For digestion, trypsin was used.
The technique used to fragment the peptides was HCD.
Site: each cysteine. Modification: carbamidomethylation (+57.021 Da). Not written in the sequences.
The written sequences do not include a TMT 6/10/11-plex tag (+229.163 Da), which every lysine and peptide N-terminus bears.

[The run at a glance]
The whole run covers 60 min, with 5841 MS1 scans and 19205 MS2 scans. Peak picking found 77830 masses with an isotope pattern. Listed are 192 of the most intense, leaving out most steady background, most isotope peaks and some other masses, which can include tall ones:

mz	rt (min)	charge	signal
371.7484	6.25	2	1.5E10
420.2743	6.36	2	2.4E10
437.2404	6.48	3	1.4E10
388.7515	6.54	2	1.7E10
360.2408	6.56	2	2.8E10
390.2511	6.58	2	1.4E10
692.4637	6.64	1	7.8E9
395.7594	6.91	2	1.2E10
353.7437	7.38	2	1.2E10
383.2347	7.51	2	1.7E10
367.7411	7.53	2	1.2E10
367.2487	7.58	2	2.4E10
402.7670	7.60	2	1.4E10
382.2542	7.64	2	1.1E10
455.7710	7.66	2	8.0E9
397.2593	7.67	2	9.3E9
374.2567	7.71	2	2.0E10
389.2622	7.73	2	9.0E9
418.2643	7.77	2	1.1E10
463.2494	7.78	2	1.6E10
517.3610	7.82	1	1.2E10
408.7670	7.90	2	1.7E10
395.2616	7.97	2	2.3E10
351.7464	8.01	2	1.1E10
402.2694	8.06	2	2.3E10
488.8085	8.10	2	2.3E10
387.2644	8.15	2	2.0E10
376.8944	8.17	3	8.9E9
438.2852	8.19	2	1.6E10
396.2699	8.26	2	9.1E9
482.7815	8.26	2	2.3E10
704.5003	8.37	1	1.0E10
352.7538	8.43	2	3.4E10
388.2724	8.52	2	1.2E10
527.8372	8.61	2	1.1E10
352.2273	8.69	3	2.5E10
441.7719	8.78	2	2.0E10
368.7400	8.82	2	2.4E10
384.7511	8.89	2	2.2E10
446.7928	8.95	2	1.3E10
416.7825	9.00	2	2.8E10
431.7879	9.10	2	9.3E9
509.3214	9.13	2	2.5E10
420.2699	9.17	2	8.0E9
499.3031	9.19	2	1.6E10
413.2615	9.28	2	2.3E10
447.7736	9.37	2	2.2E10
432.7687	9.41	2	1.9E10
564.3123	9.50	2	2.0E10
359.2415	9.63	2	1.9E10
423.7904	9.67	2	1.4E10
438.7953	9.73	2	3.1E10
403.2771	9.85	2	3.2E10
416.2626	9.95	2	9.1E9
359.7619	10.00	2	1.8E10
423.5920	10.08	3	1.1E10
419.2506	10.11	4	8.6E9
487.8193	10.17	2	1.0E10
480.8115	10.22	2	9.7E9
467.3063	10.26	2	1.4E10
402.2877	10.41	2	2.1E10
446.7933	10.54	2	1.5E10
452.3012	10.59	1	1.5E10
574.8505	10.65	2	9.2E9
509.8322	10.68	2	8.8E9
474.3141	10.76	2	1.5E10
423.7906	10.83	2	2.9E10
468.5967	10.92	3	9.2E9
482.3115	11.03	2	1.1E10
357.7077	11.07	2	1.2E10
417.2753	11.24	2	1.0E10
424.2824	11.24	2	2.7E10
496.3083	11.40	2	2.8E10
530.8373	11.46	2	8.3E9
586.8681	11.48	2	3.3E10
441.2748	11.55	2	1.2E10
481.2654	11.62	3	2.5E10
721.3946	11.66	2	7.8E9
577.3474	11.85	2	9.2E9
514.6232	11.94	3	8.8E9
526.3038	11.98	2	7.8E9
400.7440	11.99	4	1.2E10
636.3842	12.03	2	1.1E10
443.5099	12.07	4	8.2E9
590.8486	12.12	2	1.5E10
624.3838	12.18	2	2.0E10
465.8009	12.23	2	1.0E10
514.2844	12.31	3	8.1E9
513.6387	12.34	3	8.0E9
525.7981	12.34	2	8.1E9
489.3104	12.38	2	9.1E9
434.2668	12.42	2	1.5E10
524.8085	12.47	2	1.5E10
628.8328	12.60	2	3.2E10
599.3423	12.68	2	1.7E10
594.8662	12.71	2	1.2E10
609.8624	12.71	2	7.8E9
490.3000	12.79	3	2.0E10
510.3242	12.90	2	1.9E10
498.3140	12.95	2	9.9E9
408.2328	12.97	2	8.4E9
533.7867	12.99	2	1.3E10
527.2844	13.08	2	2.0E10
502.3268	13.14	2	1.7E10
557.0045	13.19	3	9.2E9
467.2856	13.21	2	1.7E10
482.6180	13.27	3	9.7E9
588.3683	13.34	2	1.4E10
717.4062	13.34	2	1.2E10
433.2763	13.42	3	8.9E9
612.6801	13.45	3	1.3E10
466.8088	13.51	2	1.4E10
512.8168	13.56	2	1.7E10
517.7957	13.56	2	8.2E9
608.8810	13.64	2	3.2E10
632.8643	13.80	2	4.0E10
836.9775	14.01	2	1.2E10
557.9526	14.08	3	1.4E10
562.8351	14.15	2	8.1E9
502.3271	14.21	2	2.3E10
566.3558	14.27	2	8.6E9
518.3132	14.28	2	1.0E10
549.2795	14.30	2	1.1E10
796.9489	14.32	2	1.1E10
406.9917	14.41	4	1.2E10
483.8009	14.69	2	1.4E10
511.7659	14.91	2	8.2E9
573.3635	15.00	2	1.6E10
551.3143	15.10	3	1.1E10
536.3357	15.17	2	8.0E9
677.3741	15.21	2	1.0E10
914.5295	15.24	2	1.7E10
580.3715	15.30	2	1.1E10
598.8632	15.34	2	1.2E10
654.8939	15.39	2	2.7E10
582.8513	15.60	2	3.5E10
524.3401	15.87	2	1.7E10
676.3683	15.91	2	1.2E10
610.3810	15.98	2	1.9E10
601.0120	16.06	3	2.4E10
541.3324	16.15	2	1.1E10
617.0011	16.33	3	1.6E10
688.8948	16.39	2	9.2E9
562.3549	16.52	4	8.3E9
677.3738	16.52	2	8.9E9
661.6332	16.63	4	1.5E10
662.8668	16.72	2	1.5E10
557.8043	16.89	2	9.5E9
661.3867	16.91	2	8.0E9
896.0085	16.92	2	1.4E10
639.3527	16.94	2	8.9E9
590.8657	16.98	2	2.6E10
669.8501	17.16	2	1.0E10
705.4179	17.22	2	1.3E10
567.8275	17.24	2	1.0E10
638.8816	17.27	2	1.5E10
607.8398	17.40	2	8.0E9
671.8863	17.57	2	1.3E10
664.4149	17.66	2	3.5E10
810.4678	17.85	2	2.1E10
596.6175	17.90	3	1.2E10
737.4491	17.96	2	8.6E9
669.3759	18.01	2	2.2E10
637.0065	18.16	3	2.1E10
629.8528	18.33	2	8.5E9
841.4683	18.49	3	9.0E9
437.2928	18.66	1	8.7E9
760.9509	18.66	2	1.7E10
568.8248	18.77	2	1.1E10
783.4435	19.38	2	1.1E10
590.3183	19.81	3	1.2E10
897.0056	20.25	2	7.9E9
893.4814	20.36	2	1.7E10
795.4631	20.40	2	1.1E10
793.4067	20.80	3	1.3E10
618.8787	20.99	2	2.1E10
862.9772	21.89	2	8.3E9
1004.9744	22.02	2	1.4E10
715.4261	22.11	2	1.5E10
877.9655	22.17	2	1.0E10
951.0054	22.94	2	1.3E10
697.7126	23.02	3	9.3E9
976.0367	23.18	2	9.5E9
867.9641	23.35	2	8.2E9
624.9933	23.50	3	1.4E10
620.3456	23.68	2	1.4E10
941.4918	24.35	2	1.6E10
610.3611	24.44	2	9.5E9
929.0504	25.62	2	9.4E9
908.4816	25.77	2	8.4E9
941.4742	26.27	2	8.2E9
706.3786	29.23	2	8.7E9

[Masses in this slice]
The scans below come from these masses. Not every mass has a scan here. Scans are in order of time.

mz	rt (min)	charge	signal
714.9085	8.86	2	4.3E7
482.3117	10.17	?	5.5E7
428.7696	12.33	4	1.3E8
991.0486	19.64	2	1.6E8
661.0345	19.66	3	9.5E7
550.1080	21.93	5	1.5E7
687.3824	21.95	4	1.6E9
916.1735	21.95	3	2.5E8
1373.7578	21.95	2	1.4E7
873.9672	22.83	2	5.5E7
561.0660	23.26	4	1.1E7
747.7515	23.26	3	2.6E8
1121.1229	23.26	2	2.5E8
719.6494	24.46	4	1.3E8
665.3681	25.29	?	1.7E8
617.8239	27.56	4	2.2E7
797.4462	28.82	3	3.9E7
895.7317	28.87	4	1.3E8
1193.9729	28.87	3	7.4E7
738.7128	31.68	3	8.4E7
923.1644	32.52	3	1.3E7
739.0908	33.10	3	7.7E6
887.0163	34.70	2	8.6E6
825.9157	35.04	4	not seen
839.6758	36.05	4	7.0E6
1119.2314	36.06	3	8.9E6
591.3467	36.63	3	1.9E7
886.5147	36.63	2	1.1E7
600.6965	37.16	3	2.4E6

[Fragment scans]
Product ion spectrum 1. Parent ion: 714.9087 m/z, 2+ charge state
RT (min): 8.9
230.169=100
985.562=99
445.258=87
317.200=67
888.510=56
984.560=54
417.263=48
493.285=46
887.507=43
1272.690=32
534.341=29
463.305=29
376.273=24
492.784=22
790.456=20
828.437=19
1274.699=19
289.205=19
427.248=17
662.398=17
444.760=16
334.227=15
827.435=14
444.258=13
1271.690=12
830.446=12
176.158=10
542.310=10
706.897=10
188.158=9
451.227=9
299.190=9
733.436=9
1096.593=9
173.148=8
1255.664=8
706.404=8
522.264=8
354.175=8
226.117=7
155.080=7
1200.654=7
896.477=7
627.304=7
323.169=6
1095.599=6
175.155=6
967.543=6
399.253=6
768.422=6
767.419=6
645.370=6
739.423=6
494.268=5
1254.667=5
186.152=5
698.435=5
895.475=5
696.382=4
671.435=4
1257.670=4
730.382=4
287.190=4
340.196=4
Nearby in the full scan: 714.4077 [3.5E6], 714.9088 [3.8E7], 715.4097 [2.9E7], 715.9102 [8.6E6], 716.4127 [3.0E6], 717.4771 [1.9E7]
Peak assignments:
mz,ion
230.169,whole tag
445.258,b2
317.200,b1
984.560,y8
417.263,a2
887.507,y7
534.341,y3
463.305,y2
376.273,y1
492.784,y8^2+
790.456,y6
289.205,a1
427.248,b2-H2O
662.398,y4
444.258,y7^2+
542.310,b3
451.227,internal PPGAQ
733.436,y5
1096.593,y9-NH3 isotope
522.264,internal PPGAQA
354.175,internal PGAQ
226.117,internal QP
155.080,internal PG
323.169,internal QPP
1095.599,y9-NH3
967.543,y8-NH3
767.419,b6
645.370,y4-NH3
739.423,a6
895.475,b7
696.382,b5
Rank 1: SQPPGAQASK (0.99)

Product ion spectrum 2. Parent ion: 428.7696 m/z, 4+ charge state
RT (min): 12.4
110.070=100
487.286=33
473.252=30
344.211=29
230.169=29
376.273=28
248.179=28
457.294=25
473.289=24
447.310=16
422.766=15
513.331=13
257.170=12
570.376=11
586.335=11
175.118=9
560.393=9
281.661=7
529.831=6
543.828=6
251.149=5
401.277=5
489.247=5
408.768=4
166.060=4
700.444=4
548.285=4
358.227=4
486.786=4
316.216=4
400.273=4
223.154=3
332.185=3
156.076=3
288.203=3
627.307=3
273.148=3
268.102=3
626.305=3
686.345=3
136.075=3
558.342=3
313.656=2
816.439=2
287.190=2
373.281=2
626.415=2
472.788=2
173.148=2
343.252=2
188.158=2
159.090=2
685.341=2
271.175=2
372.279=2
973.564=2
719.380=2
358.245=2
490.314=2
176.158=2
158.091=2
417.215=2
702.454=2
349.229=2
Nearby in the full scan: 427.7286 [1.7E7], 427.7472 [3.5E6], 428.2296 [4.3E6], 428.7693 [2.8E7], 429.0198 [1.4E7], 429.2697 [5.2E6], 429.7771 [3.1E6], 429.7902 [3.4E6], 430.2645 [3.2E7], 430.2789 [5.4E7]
Peak assignments:
mz,ion
110.070,imm. H
487.286,b5^2+
230.169,whole tag
376.273,y1
422.766,b4^2+
513.331,y2
257.170,y2^2+
543.828,b6^2+
626.415,y3
973.564,b5
358.245,b3^2+
Rank 1: AKGEEIIHK (0.50) or AKGEEILHK (0.50)
I/L variants: identical fragment masses.

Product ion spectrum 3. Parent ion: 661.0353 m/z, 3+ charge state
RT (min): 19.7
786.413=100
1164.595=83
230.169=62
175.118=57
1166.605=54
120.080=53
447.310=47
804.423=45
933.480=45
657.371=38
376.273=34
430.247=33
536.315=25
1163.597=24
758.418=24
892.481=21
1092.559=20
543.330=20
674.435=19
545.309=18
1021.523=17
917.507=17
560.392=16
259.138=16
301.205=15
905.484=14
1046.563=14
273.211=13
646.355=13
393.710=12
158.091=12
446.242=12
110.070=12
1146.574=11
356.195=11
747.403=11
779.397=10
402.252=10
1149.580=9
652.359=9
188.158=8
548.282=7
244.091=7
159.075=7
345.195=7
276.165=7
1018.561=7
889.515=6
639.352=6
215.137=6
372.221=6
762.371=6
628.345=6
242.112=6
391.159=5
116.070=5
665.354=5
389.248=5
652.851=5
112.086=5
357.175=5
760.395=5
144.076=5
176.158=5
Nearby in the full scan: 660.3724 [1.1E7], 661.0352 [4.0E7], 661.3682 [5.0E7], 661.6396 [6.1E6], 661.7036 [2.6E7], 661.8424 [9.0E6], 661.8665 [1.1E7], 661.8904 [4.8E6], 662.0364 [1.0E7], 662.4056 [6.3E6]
Peak assignments:
mz,ion
786.413,b6-H2O
230.169,whole tag
447.310,y2
804.423,b6
376.273,y1
674.435,y4
545.309,b3
917.507,b7
560.392,y3
646.355,b4
446.242,b2
747.403,b5
345.195,b1
1018.561,b8
889.515,a7
628.345,b4-H2O
391.159,internal TGTM
Rank 1: DTVTTGLTGTMNLAK (0.99)

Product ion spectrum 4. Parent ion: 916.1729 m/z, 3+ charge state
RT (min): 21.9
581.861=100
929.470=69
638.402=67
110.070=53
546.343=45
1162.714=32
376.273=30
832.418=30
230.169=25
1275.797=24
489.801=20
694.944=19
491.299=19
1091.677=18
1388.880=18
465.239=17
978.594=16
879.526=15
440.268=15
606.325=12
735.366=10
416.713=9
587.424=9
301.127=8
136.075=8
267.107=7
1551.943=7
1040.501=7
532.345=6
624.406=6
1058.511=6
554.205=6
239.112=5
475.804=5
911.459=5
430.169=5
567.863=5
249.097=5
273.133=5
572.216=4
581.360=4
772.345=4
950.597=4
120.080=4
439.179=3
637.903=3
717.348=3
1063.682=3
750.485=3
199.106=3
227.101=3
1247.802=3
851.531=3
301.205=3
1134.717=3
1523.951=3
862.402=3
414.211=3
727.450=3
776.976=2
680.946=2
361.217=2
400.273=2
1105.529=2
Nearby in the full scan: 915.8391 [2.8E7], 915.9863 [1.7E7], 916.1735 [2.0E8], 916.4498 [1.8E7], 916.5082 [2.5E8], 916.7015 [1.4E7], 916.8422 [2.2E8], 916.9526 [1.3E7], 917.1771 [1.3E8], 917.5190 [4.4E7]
Peak assignments:
mz,ion
581.861,b6^2+
929.470,y6
638.402,b7^2+
110.070,imm. H
546.343,b5^2+
1162.714,b6
376.273,y1
832.418,y5
230.169,whole tag
1275.797,b7
489.801,b4^2+
694.944,b8^2+
491.299,y2
1091.677,b5
1388.880,b8
465.239,y6^2+
978.594,b4
879.526,b3
440.268,b3^2+
606.325,y3
735.366,y4
416.713,y5^2+
587.424,b1
301.127,internal YH
136.075,imm. Y
267.107,internal HE
1551.943,b9
1040.501,y7-H2O
1058.511,y7
554.205,internal PPEDD
239.112,internal HE-CO
911.459,y6-H2O
430.169,internal YHE
249.097,internal HE-H2O
273.133,internal YH-CO
950.597,a4
439.179,internal PPED
1063.682,a5
750.485,b2
199.106,internal EP-CO
227.101,internal EP
1247.802,a7
851.531,a3
1134.717,a6
1523.951,a9
414.211,internal LYH
Rank 1: KYEVLALLYHEPPEDDK (0.99)

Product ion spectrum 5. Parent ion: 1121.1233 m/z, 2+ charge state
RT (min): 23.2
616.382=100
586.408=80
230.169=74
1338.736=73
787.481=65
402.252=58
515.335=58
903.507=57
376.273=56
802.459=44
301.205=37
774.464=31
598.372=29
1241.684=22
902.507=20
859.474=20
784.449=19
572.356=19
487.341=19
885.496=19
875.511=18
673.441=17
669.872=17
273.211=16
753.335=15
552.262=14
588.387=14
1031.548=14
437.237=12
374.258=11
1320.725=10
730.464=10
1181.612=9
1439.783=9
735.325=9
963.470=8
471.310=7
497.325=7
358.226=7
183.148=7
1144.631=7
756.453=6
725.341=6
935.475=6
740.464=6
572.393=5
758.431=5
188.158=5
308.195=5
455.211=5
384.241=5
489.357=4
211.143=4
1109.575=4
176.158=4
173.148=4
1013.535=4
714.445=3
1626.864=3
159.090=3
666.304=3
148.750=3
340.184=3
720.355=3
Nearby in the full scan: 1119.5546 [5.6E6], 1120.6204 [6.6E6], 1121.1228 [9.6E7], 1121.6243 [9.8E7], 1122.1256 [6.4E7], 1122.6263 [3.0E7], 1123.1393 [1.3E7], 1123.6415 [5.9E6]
Peak assignments:
mz,ion
616.382,b4
586.408,y3
230.169,whole tag
1338.736,y11
787.481,y6
402.252,b2
515.335,b3
903.507,b6
376.273,y1
802.459,b5
301.205,b1
774.464,a5
598.372,b4-H2O
1241.684,y10
902.507,y7
784.449,b5-H2O
487.341,a3
885.496,b6-H2O
875.511,a6
673.441,y4
669.872,y11^2+
273.211,a1
552.262,internal PPLED
588.387,a4
1031.548,y8
437.237,internal PPLE
374.258,a2
1320.725,y11-H2O
730.464,y5
1439.783,y12
497.325,b3-H2O
183.148,internal PL-CO
1144.631,y9
308.195,internal PPL
455.211,internal PLED
384.241,b2-H2O
489.357,y2
211.143,internal PL
1013.535,y8-H2O
159.090,imm. W
340.184,internal PLE
Rank 1: ATLTWTPPLEDGGSPIK (0.99)

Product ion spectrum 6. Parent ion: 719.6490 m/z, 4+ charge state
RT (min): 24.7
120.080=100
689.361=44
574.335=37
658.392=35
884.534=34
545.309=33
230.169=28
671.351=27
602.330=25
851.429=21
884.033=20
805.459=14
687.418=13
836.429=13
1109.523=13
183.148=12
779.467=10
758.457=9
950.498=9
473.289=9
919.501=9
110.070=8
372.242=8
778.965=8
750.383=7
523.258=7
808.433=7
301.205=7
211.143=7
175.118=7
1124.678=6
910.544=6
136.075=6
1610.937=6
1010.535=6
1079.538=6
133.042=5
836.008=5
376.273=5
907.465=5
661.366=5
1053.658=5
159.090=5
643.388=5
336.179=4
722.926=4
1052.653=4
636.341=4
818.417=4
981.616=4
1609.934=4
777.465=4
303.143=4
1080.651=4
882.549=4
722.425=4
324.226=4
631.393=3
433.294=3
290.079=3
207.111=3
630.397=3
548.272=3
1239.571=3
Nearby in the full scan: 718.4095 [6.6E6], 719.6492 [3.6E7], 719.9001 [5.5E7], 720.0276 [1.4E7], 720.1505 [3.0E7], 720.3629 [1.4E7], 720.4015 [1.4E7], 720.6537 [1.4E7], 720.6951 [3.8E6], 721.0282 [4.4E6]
Peak assignments:
mz,ion
120.080,imm. F
689.361,b5
574.335,y3
884.534,y14^2+ isotope
230.169,whole tag
671.351,b5-H2O
602.330,b4
884.033,y14^2+
687.418,y4
836.429,b6
1109.523,b9
183.148,internal PI-CO
779.467,y12^2+ isotope
758.457,y5
473.289,b3
372.242,b2
778.965,y12^2+
808.433,a6
301.205,b1
211.143,internal PI
1124.678,y9
910.544,y7-H2O
136.075,imm. Y
376.273,y1
907.465,b7
661.366,a5
643.388,internal PILYR
722.926,y11^2+ isotope
818.417,b6-H2O
722.425,y11^2+
324.226,internal PIL
Rank 1: AATESFASDPILYRPVAVALDT[-18.0106]K (0.60) or AATESFASDPILYRPVAVALD[-18.0106]TK (0.30)
The site of the modification is ambiguous.

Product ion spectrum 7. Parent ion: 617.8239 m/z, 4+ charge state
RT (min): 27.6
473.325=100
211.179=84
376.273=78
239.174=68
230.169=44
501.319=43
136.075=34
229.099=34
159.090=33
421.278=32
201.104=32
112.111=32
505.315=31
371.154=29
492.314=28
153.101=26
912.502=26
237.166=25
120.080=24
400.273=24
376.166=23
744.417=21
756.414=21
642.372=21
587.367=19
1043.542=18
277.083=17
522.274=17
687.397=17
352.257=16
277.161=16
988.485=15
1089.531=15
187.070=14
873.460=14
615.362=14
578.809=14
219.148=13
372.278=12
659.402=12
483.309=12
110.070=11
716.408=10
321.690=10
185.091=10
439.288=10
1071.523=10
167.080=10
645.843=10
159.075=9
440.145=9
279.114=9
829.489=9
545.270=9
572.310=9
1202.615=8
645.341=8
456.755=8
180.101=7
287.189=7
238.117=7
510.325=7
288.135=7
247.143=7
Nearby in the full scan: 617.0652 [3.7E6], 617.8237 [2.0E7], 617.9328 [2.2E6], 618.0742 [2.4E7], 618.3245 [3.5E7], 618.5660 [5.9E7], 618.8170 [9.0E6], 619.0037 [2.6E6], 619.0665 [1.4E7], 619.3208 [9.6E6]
Peak assignments:
mz,ion
473.325,y2
376.273,y1
230.169,whole tag
501.319,b3
136.075,imm. Y
159.090,imm. W
237.166,y2^2+
400.273,b2
744.417,b5
587.367,y3
687.397,b4
873.460,b6
372.278,a2
659.402,a4
483.309,b3-H2O
716.408,y4
829.489,y5
287.189,b1
Rank 1: GITWGEETLMEYLENPK (0.90)

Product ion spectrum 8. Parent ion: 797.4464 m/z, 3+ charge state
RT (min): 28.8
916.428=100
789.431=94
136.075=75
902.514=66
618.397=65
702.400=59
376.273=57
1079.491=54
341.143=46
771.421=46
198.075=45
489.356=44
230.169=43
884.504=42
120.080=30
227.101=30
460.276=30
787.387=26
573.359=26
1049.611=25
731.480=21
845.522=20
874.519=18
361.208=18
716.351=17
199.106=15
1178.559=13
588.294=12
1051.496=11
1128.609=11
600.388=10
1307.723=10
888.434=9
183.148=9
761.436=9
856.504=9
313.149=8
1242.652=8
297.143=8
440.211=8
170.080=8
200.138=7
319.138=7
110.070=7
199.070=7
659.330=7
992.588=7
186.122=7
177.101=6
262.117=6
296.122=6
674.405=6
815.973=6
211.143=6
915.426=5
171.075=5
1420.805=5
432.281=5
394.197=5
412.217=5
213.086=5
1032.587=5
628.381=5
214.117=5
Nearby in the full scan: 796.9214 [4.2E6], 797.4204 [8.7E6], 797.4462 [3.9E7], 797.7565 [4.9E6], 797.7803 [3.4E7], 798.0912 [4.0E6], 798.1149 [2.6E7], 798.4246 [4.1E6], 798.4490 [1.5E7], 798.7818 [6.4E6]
Peak assignments:
mz,ion
789.431,b5
902.514,b6
618.397,y3
702.400,b4
376.273,y1
341.143,internal PEN
771.421,b5-H2O
489.356,y2
230.169,whole tag
884.504,b6-H2O
120.080,imm. F
227.101,internal PE
460.276,b2
573.359,b3
1049.611,y7
731.480,y4
845.522,y5
874.519,a6
361.208,b1
199.106,internal PE-CO
1128.609,b8
600.388,y3-H2O
183.148,internal LP-CO
761.436,a5
1242.652,b9
440.211,internal PENV
319.138,internal GFN
992.588,y6
186.122,internal NV-CO
262.117,internal FN
674.405,a4
211.143,internal LP
432.281,a2
1032.587,y7-NH3
214.117,internal NV
Rank 1: MVLESLPENVGFNIEIK (0.99)

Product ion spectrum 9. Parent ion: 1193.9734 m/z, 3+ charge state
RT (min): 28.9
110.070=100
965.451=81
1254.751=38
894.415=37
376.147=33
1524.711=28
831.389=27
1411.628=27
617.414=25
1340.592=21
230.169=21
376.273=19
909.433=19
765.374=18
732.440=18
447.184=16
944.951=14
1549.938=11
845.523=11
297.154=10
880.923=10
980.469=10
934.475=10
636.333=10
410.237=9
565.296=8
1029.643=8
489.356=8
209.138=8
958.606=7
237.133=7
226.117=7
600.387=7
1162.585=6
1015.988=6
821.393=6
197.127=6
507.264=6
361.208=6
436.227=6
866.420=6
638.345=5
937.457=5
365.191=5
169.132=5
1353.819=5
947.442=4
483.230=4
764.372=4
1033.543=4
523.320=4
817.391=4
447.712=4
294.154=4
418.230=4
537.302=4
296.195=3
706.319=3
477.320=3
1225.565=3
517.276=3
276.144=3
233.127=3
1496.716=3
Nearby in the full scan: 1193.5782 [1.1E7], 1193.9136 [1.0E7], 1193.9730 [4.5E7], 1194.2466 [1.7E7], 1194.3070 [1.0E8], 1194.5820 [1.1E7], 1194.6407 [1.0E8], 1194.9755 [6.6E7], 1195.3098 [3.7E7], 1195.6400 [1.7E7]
Peak assignments:
mz,ion
110.070,imm. H
965.451,b7
1254.751,y9
894.415,b6
376.147,internal PYD
1524.711,b12
831.389,b13^2+
1411.628,b11
617.414,y3
1340.592,b10
230.169,whole tag
376.273,y1
909.433,b15^2+
765.374,b5
732.440,y4
447.184,internal APYD
944.951,b16^2+
1549.938,y12
845.523,y5
297.154,internal PQA
880.923,b14^2+
980.469,b17^2+
636.333,b4
410.237,internal PQAL
565.296,b3
1029.643,y7
489.356,y2
209.138,internal HV-CO
958.606,y6
237.133,internal HV
226.117,internal PQ
600.387,y3-NH3
1015.988,b18^2+
197.127,internal PV
361.208,b1
866.420,a6
638.345,internal PQALID
937.457,a7
365.191,internal HVGA
169.132,internal PV-CO
1353.819,y10
947.442,b7-H2O
523.320,internal PQALI
294.154,internal HVG
418.230,b2
537.302,a3
296.195,internal PVV
1225.565,b9
1496.716,a12
Rank 1: MGFAEEAPYDAIHVGAAAPVVPQALIDQLK (0.99)

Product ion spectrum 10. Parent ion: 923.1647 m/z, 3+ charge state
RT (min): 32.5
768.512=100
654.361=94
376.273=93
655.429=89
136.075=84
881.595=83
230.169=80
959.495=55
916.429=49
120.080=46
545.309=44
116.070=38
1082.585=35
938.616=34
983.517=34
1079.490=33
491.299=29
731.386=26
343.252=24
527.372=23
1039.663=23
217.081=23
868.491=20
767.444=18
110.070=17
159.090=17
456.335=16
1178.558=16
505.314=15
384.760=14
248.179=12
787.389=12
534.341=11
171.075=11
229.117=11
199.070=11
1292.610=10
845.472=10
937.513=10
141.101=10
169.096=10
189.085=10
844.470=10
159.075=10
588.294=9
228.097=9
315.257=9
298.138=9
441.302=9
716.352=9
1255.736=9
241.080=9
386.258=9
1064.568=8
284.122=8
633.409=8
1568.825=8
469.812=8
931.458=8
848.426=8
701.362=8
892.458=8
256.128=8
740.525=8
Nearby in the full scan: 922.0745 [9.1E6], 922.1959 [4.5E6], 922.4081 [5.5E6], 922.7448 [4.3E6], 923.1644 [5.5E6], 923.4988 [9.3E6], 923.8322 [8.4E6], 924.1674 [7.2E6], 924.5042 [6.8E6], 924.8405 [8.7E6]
Peak assignments:
mz,ion
768.512,b5
654.361,y3
376.273,y1
655.429,b4
136.075,imm. Y
881.595,b6
230.169,whole tag
1082.585,y7
938.616,b7
983.517,y6
491.299,y2
343.252,b1
527.372,b3
1039.663,b8
217.081,internal SE
868.491,y5
767.444,y4
456.335,b2
171.075,internal TS-H2O
199.070,internal SE-H2O
189.085,internal TS
159.075,internal GT
315.257,a1
1255.736,b10
1064.568,y7-H2O
1568.825,b13-H2O
Rank 1: LLAQLLGTSEEDSVVDTIYDK (0.99)

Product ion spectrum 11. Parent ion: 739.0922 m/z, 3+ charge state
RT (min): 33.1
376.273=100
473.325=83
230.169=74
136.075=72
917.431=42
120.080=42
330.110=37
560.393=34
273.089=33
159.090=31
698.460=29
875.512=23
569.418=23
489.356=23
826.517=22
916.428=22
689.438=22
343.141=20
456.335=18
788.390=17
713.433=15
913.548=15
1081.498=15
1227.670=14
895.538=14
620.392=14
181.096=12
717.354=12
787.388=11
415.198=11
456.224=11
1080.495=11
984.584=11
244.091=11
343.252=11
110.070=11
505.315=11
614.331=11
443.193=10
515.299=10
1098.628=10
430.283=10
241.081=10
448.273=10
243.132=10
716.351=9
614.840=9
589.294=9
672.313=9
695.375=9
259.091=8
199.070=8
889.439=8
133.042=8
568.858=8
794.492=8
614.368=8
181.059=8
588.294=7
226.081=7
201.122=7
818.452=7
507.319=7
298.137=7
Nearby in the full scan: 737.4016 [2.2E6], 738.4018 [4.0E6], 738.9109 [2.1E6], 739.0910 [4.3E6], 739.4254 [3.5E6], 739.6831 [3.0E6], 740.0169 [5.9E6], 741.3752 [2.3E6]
Peak assignments:
mz,ion
376.273,y1
230.169,whole tag
560.393,y3
159.090,imm. W
698.460,b4
875.512,y5
569.418,b3
489.356,y2
826.517,b5
689.438,y4
456.335,b2
913.548,b6
1227.670,b9
895.538,b6-H2O
984.584,b7
343.252,b1
1098.628,b8
695.375,y10^2+
Rank 1: LLLEQSANEIWEAIK (0.99)

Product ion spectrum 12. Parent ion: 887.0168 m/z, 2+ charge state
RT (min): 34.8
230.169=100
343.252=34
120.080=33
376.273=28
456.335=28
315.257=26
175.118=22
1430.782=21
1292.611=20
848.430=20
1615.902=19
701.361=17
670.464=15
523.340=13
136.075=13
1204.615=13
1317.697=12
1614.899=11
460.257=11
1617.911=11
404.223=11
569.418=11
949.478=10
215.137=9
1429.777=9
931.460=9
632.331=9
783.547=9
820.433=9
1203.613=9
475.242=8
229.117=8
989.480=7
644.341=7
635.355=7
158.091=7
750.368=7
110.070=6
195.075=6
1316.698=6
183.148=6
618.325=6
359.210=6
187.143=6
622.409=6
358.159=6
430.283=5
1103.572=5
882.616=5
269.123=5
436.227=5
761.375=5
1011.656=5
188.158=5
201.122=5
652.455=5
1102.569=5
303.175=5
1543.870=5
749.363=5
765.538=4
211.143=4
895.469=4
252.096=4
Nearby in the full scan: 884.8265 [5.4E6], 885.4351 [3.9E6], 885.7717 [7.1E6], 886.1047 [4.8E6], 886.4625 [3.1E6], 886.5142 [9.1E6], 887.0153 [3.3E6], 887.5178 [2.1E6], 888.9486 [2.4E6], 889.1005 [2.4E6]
Peak assignments:
mz,ion
230.169,whole tag
343.252,b1
456.335,b2
315.257,a1
175.118,y1
1430.782,y12 isotope
670.464,b4
1204.615,y10 isotope
1317.697,y11 isotope
404.223,y3
569.418,b3
1429.777,y12
632.331,y5
783.547,b5
1203.613,y10
989.480,y8
158.091,y1-NH3
1316.698,y11
358.159,internal VEE
1103.572,y9 isotope
882.616,b6
761.375,y6
1011.656,b7
652.455,b4-H2O
1102.569,y9
303.175,y2
765.538,b5-H2O
Rank 1: ILITIVEEVETQR picked at isotope +1 (0.99)

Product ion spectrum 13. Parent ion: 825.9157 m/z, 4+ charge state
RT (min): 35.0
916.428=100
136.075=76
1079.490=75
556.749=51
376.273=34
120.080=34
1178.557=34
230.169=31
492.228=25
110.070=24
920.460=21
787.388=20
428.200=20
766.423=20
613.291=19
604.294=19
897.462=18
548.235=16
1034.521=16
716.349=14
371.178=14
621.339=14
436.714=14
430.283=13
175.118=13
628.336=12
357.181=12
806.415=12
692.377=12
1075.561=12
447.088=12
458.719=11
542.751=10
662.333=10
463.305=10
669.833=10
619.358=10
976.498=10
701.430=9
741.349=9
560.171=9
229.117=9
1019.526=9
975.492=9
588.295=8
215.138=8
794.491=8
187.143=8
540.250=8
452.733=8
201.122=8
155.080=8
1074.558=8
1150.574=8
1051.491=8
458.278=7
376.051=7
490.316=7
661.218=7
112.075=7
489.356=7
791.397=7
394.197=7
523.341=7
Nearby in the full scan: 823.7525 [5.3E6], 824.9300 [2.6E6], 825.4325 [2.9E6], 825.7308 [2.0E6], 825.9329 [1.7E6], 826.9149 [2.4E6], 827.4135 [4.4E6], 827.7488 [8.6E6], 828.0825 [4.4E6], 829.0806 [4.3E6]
Peak assignments:
mz,ion
556.749,b7^2+
376.273,y1
120.080,imm. F
230.169,whole tag
492.228,b6^2+
110.070,imm. H
428.200,b5^2+
766.423,y4
613.291,b8^2+
604.294,b3
897.462,y5
548.235,b7-NH3^2+
1034.521,y6
371.178,b4^2+
669.833,b9^2+
619.358,y3
741.349,b4
490.316,y2
Rank 1: CVDHNQEILLTIVNDCIHMFENK (0.99)

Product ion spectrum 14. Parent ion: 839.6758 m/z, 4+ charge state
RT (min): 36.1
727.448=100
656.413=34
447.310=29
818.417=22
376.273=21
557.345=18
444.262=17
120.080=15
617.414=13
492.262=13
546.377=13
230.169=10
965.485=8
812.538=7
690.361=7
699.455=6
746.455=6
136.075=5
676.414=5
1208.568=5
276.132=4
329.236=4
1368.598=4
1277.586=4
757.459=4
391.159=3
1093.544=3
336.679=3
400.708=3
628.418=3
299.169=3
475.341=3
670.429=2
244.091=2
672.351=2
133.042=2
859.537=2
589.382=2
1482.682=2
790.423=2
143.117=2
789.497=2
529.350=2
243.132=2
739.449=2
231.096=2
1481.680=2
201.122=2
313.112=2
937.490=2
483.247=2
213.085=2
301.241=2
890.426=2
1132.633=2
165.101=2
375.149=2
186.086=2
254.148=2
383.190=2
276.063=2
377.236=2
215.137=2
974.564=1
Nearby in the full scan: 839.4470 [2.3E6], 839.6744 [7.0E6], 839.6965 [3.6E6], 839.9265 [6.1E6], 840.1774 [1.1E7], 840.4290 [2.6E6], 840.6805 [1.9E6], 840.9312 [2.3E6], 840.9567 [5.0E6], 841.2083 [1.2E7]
Peak assignments:
mz,ion
447.310,y2
818.417,b5
376.273,y1
120.080,imm. F
617.414,y4
492.262,b2
546.377,y3
230.169,whole tag
965.485,b6
690.361,b4
746.455,y5
1208.568,b8
1368.598,b9
391.159,internal FQD
1093.544,b7
299.169,internal IQG
672.351,b4-H2O
133.042,imm. C(cam)
859.537,y6
1482.682,b10 isotope
790.423,a5
529.350,y3-NH3
1481.680,b10
937.490,a6
1132.633,y9
375.149,internal TGTD
377.236,b1
974.564,y7
Rank 1: FDPTQFQDCIIQGLTETGTDLEAVAK (0.99)

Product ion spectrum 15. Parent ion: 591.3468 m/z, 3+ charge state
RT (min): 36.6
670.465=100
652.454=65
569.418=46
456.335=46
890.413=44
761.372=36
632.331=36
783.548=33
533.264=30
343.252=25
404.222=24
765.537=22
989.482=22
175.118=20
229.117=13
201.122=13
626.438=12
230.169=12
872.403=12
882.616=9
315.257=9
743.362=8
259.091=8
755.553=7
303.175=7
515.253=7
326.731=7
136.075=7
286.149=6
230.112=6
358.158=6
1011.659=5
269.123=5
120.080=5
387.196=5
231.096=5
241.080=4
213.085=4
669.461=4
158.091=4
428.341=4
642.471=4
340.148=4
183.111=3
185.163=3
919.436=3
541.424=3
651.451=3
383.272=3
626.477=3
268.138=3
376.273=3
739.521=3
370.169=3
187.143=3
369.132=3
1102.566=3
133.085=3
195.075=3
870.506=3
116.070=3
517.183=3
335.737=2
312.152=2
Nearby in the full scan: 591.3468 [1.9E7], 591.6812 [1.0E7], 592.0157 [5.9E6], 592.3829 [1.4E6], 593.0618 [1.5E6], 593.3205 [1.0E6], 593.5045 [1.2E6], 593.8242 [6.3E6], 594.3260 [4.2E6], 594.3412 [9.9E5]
Peak assignments:
mz,ion
670.465,b4
652.454,b4-H2O
569.418,b3
456.335,b2
890.413,y7
761.372,y6
632.331,y5
783.548,b5
533.264,y4
343.252,b1
404.222,y3
765.537,b5-H2O
989.482,y8
175.118,y1
229.117,internal VE
201.122,internal VE-CO
230.169,whole tag
872.403,y7-H2O
882.616,b6
315.257,a1
743.362,y6-H2O
259.091,internal EE
755.553,a5
303.175,y2
515.253,y4-H2O
286.149,y2-NH3
230.112,internal TQ
358.158,internal VEE
1011.659,b7
387.196,y3-NH3
231.096,internal ET
241.080,internal EE-H2O
213.085,internal ET-H2O
158.091,y1-NH3
428.341,a2
642.471,a4
340.148,internal VEE-H2O
541.424,a3
1102.566,y9
Rank 1: ILITIVEEVETQR (0.99)

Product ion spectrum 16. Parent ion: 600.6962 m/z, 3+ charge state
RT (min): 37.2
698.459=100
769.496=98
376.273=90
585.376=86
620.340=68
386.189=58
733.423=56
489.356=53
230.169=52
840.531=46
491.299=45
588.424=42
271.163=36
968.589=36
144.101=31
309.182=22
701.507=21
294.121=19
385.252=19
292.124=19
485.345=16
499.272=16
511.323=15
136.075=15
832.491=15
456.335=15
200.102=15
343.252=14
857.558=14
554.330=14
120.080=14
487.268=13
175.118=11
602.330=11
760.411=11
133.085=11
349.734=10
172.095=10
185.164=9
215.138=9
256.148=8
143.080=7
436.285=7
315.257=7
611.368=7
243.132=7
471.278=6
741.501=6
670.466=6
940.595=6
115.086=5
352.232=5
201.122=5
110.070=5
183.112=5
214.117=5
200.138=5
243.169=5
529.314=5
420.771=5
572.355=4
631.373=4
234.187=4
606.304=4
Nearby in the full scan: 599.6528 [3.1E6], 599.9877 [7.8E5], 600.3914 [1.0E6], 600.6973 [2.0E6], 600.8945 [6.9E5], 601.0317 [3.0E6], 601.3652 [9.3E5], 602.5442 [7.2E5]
Peak assignments:
mz,ion
698.459,b4
769.496,b5
376.273,y1
585.376,b3
620.340,y3
733.423,y4
230.169,whole tag
840.531,b6
491.299,y2
968.589,b7
832.491,y5
456.335,b2
200.102,internal AQ
343.252,b1
602.330,y3-H2O
215.138,internal LE-CO
143.080,internal AA
315.257,a1
243.132,internal LE
741.501,a5
670.466,a4
940.595,a7
115.086,internal AA-CO
Rank 1: ILELAAQVLEDK (0.99)

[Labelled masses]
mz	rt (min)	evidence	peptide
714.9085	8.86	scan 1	SQPPGAQASK
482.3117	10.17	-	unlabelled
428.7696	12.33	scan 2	AKGEEIIHK (I or L uncertain)
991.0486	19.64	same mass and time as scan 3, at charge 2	DTVTTGLTGTMNLAK
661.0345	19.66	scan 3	DTVTTGLTGTMNLAK
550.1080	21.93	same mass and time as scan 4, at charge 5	KYEVLALLYHEPPEDDK
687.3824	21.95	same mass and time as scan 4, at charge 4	KYEVLALLYHEPPEDDK
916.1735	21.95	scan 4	KYEVLALLYHEPPEDDK
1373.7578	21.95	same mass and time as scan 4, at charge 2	KYEVLALLYHEPPEDDK
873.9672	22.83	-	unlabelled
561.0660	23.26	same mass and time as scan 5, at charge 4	ATLTWTPPLEDGGSPIK
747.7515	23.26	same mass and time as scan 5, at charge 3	ATLTWTPPLEDGGSPIK
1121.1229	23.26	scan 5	ATLTWTPPLEDGGSPIK
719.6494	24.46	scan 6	AATESFASDPILYRPVAVALDT[-18.0106]K (site uncertain)
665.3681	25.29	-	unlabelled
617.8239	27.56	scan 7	GITWGEETLMEYLENPK
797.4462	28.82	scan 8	MVLESLPENVGFNIEIK
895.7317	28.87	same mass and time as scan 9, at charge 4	MGFAEEAPYDAIHVGAAAPVVPQALIDQLK
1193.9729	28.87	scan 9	MGFAEEAPYDAIHVGAAAPVVPQALIDQLK
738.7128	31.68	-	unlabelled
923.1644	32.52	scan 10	LLAQLLGTSEEDSVVDTIYDK
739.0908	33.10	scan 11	LLLEQSANEIWEAIK
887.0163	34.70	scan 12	ILITIVEEVETQR picked at isotope +1
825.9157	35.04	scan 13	CVDHNQEILLTIVNDCIHMFENK
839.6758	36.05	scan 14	FDPTQFQDCIIQGLTETGTDLEAVAK
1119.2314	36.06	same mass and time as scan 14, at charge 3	FDPTQFQDCIIQGLTETGTDLEAVAK
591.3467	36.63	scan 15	ILITIVEEVETQR
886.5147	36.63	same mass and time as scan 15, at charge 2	ILITIVEEVETQR
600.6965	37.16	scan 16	ILELAAQVLEDK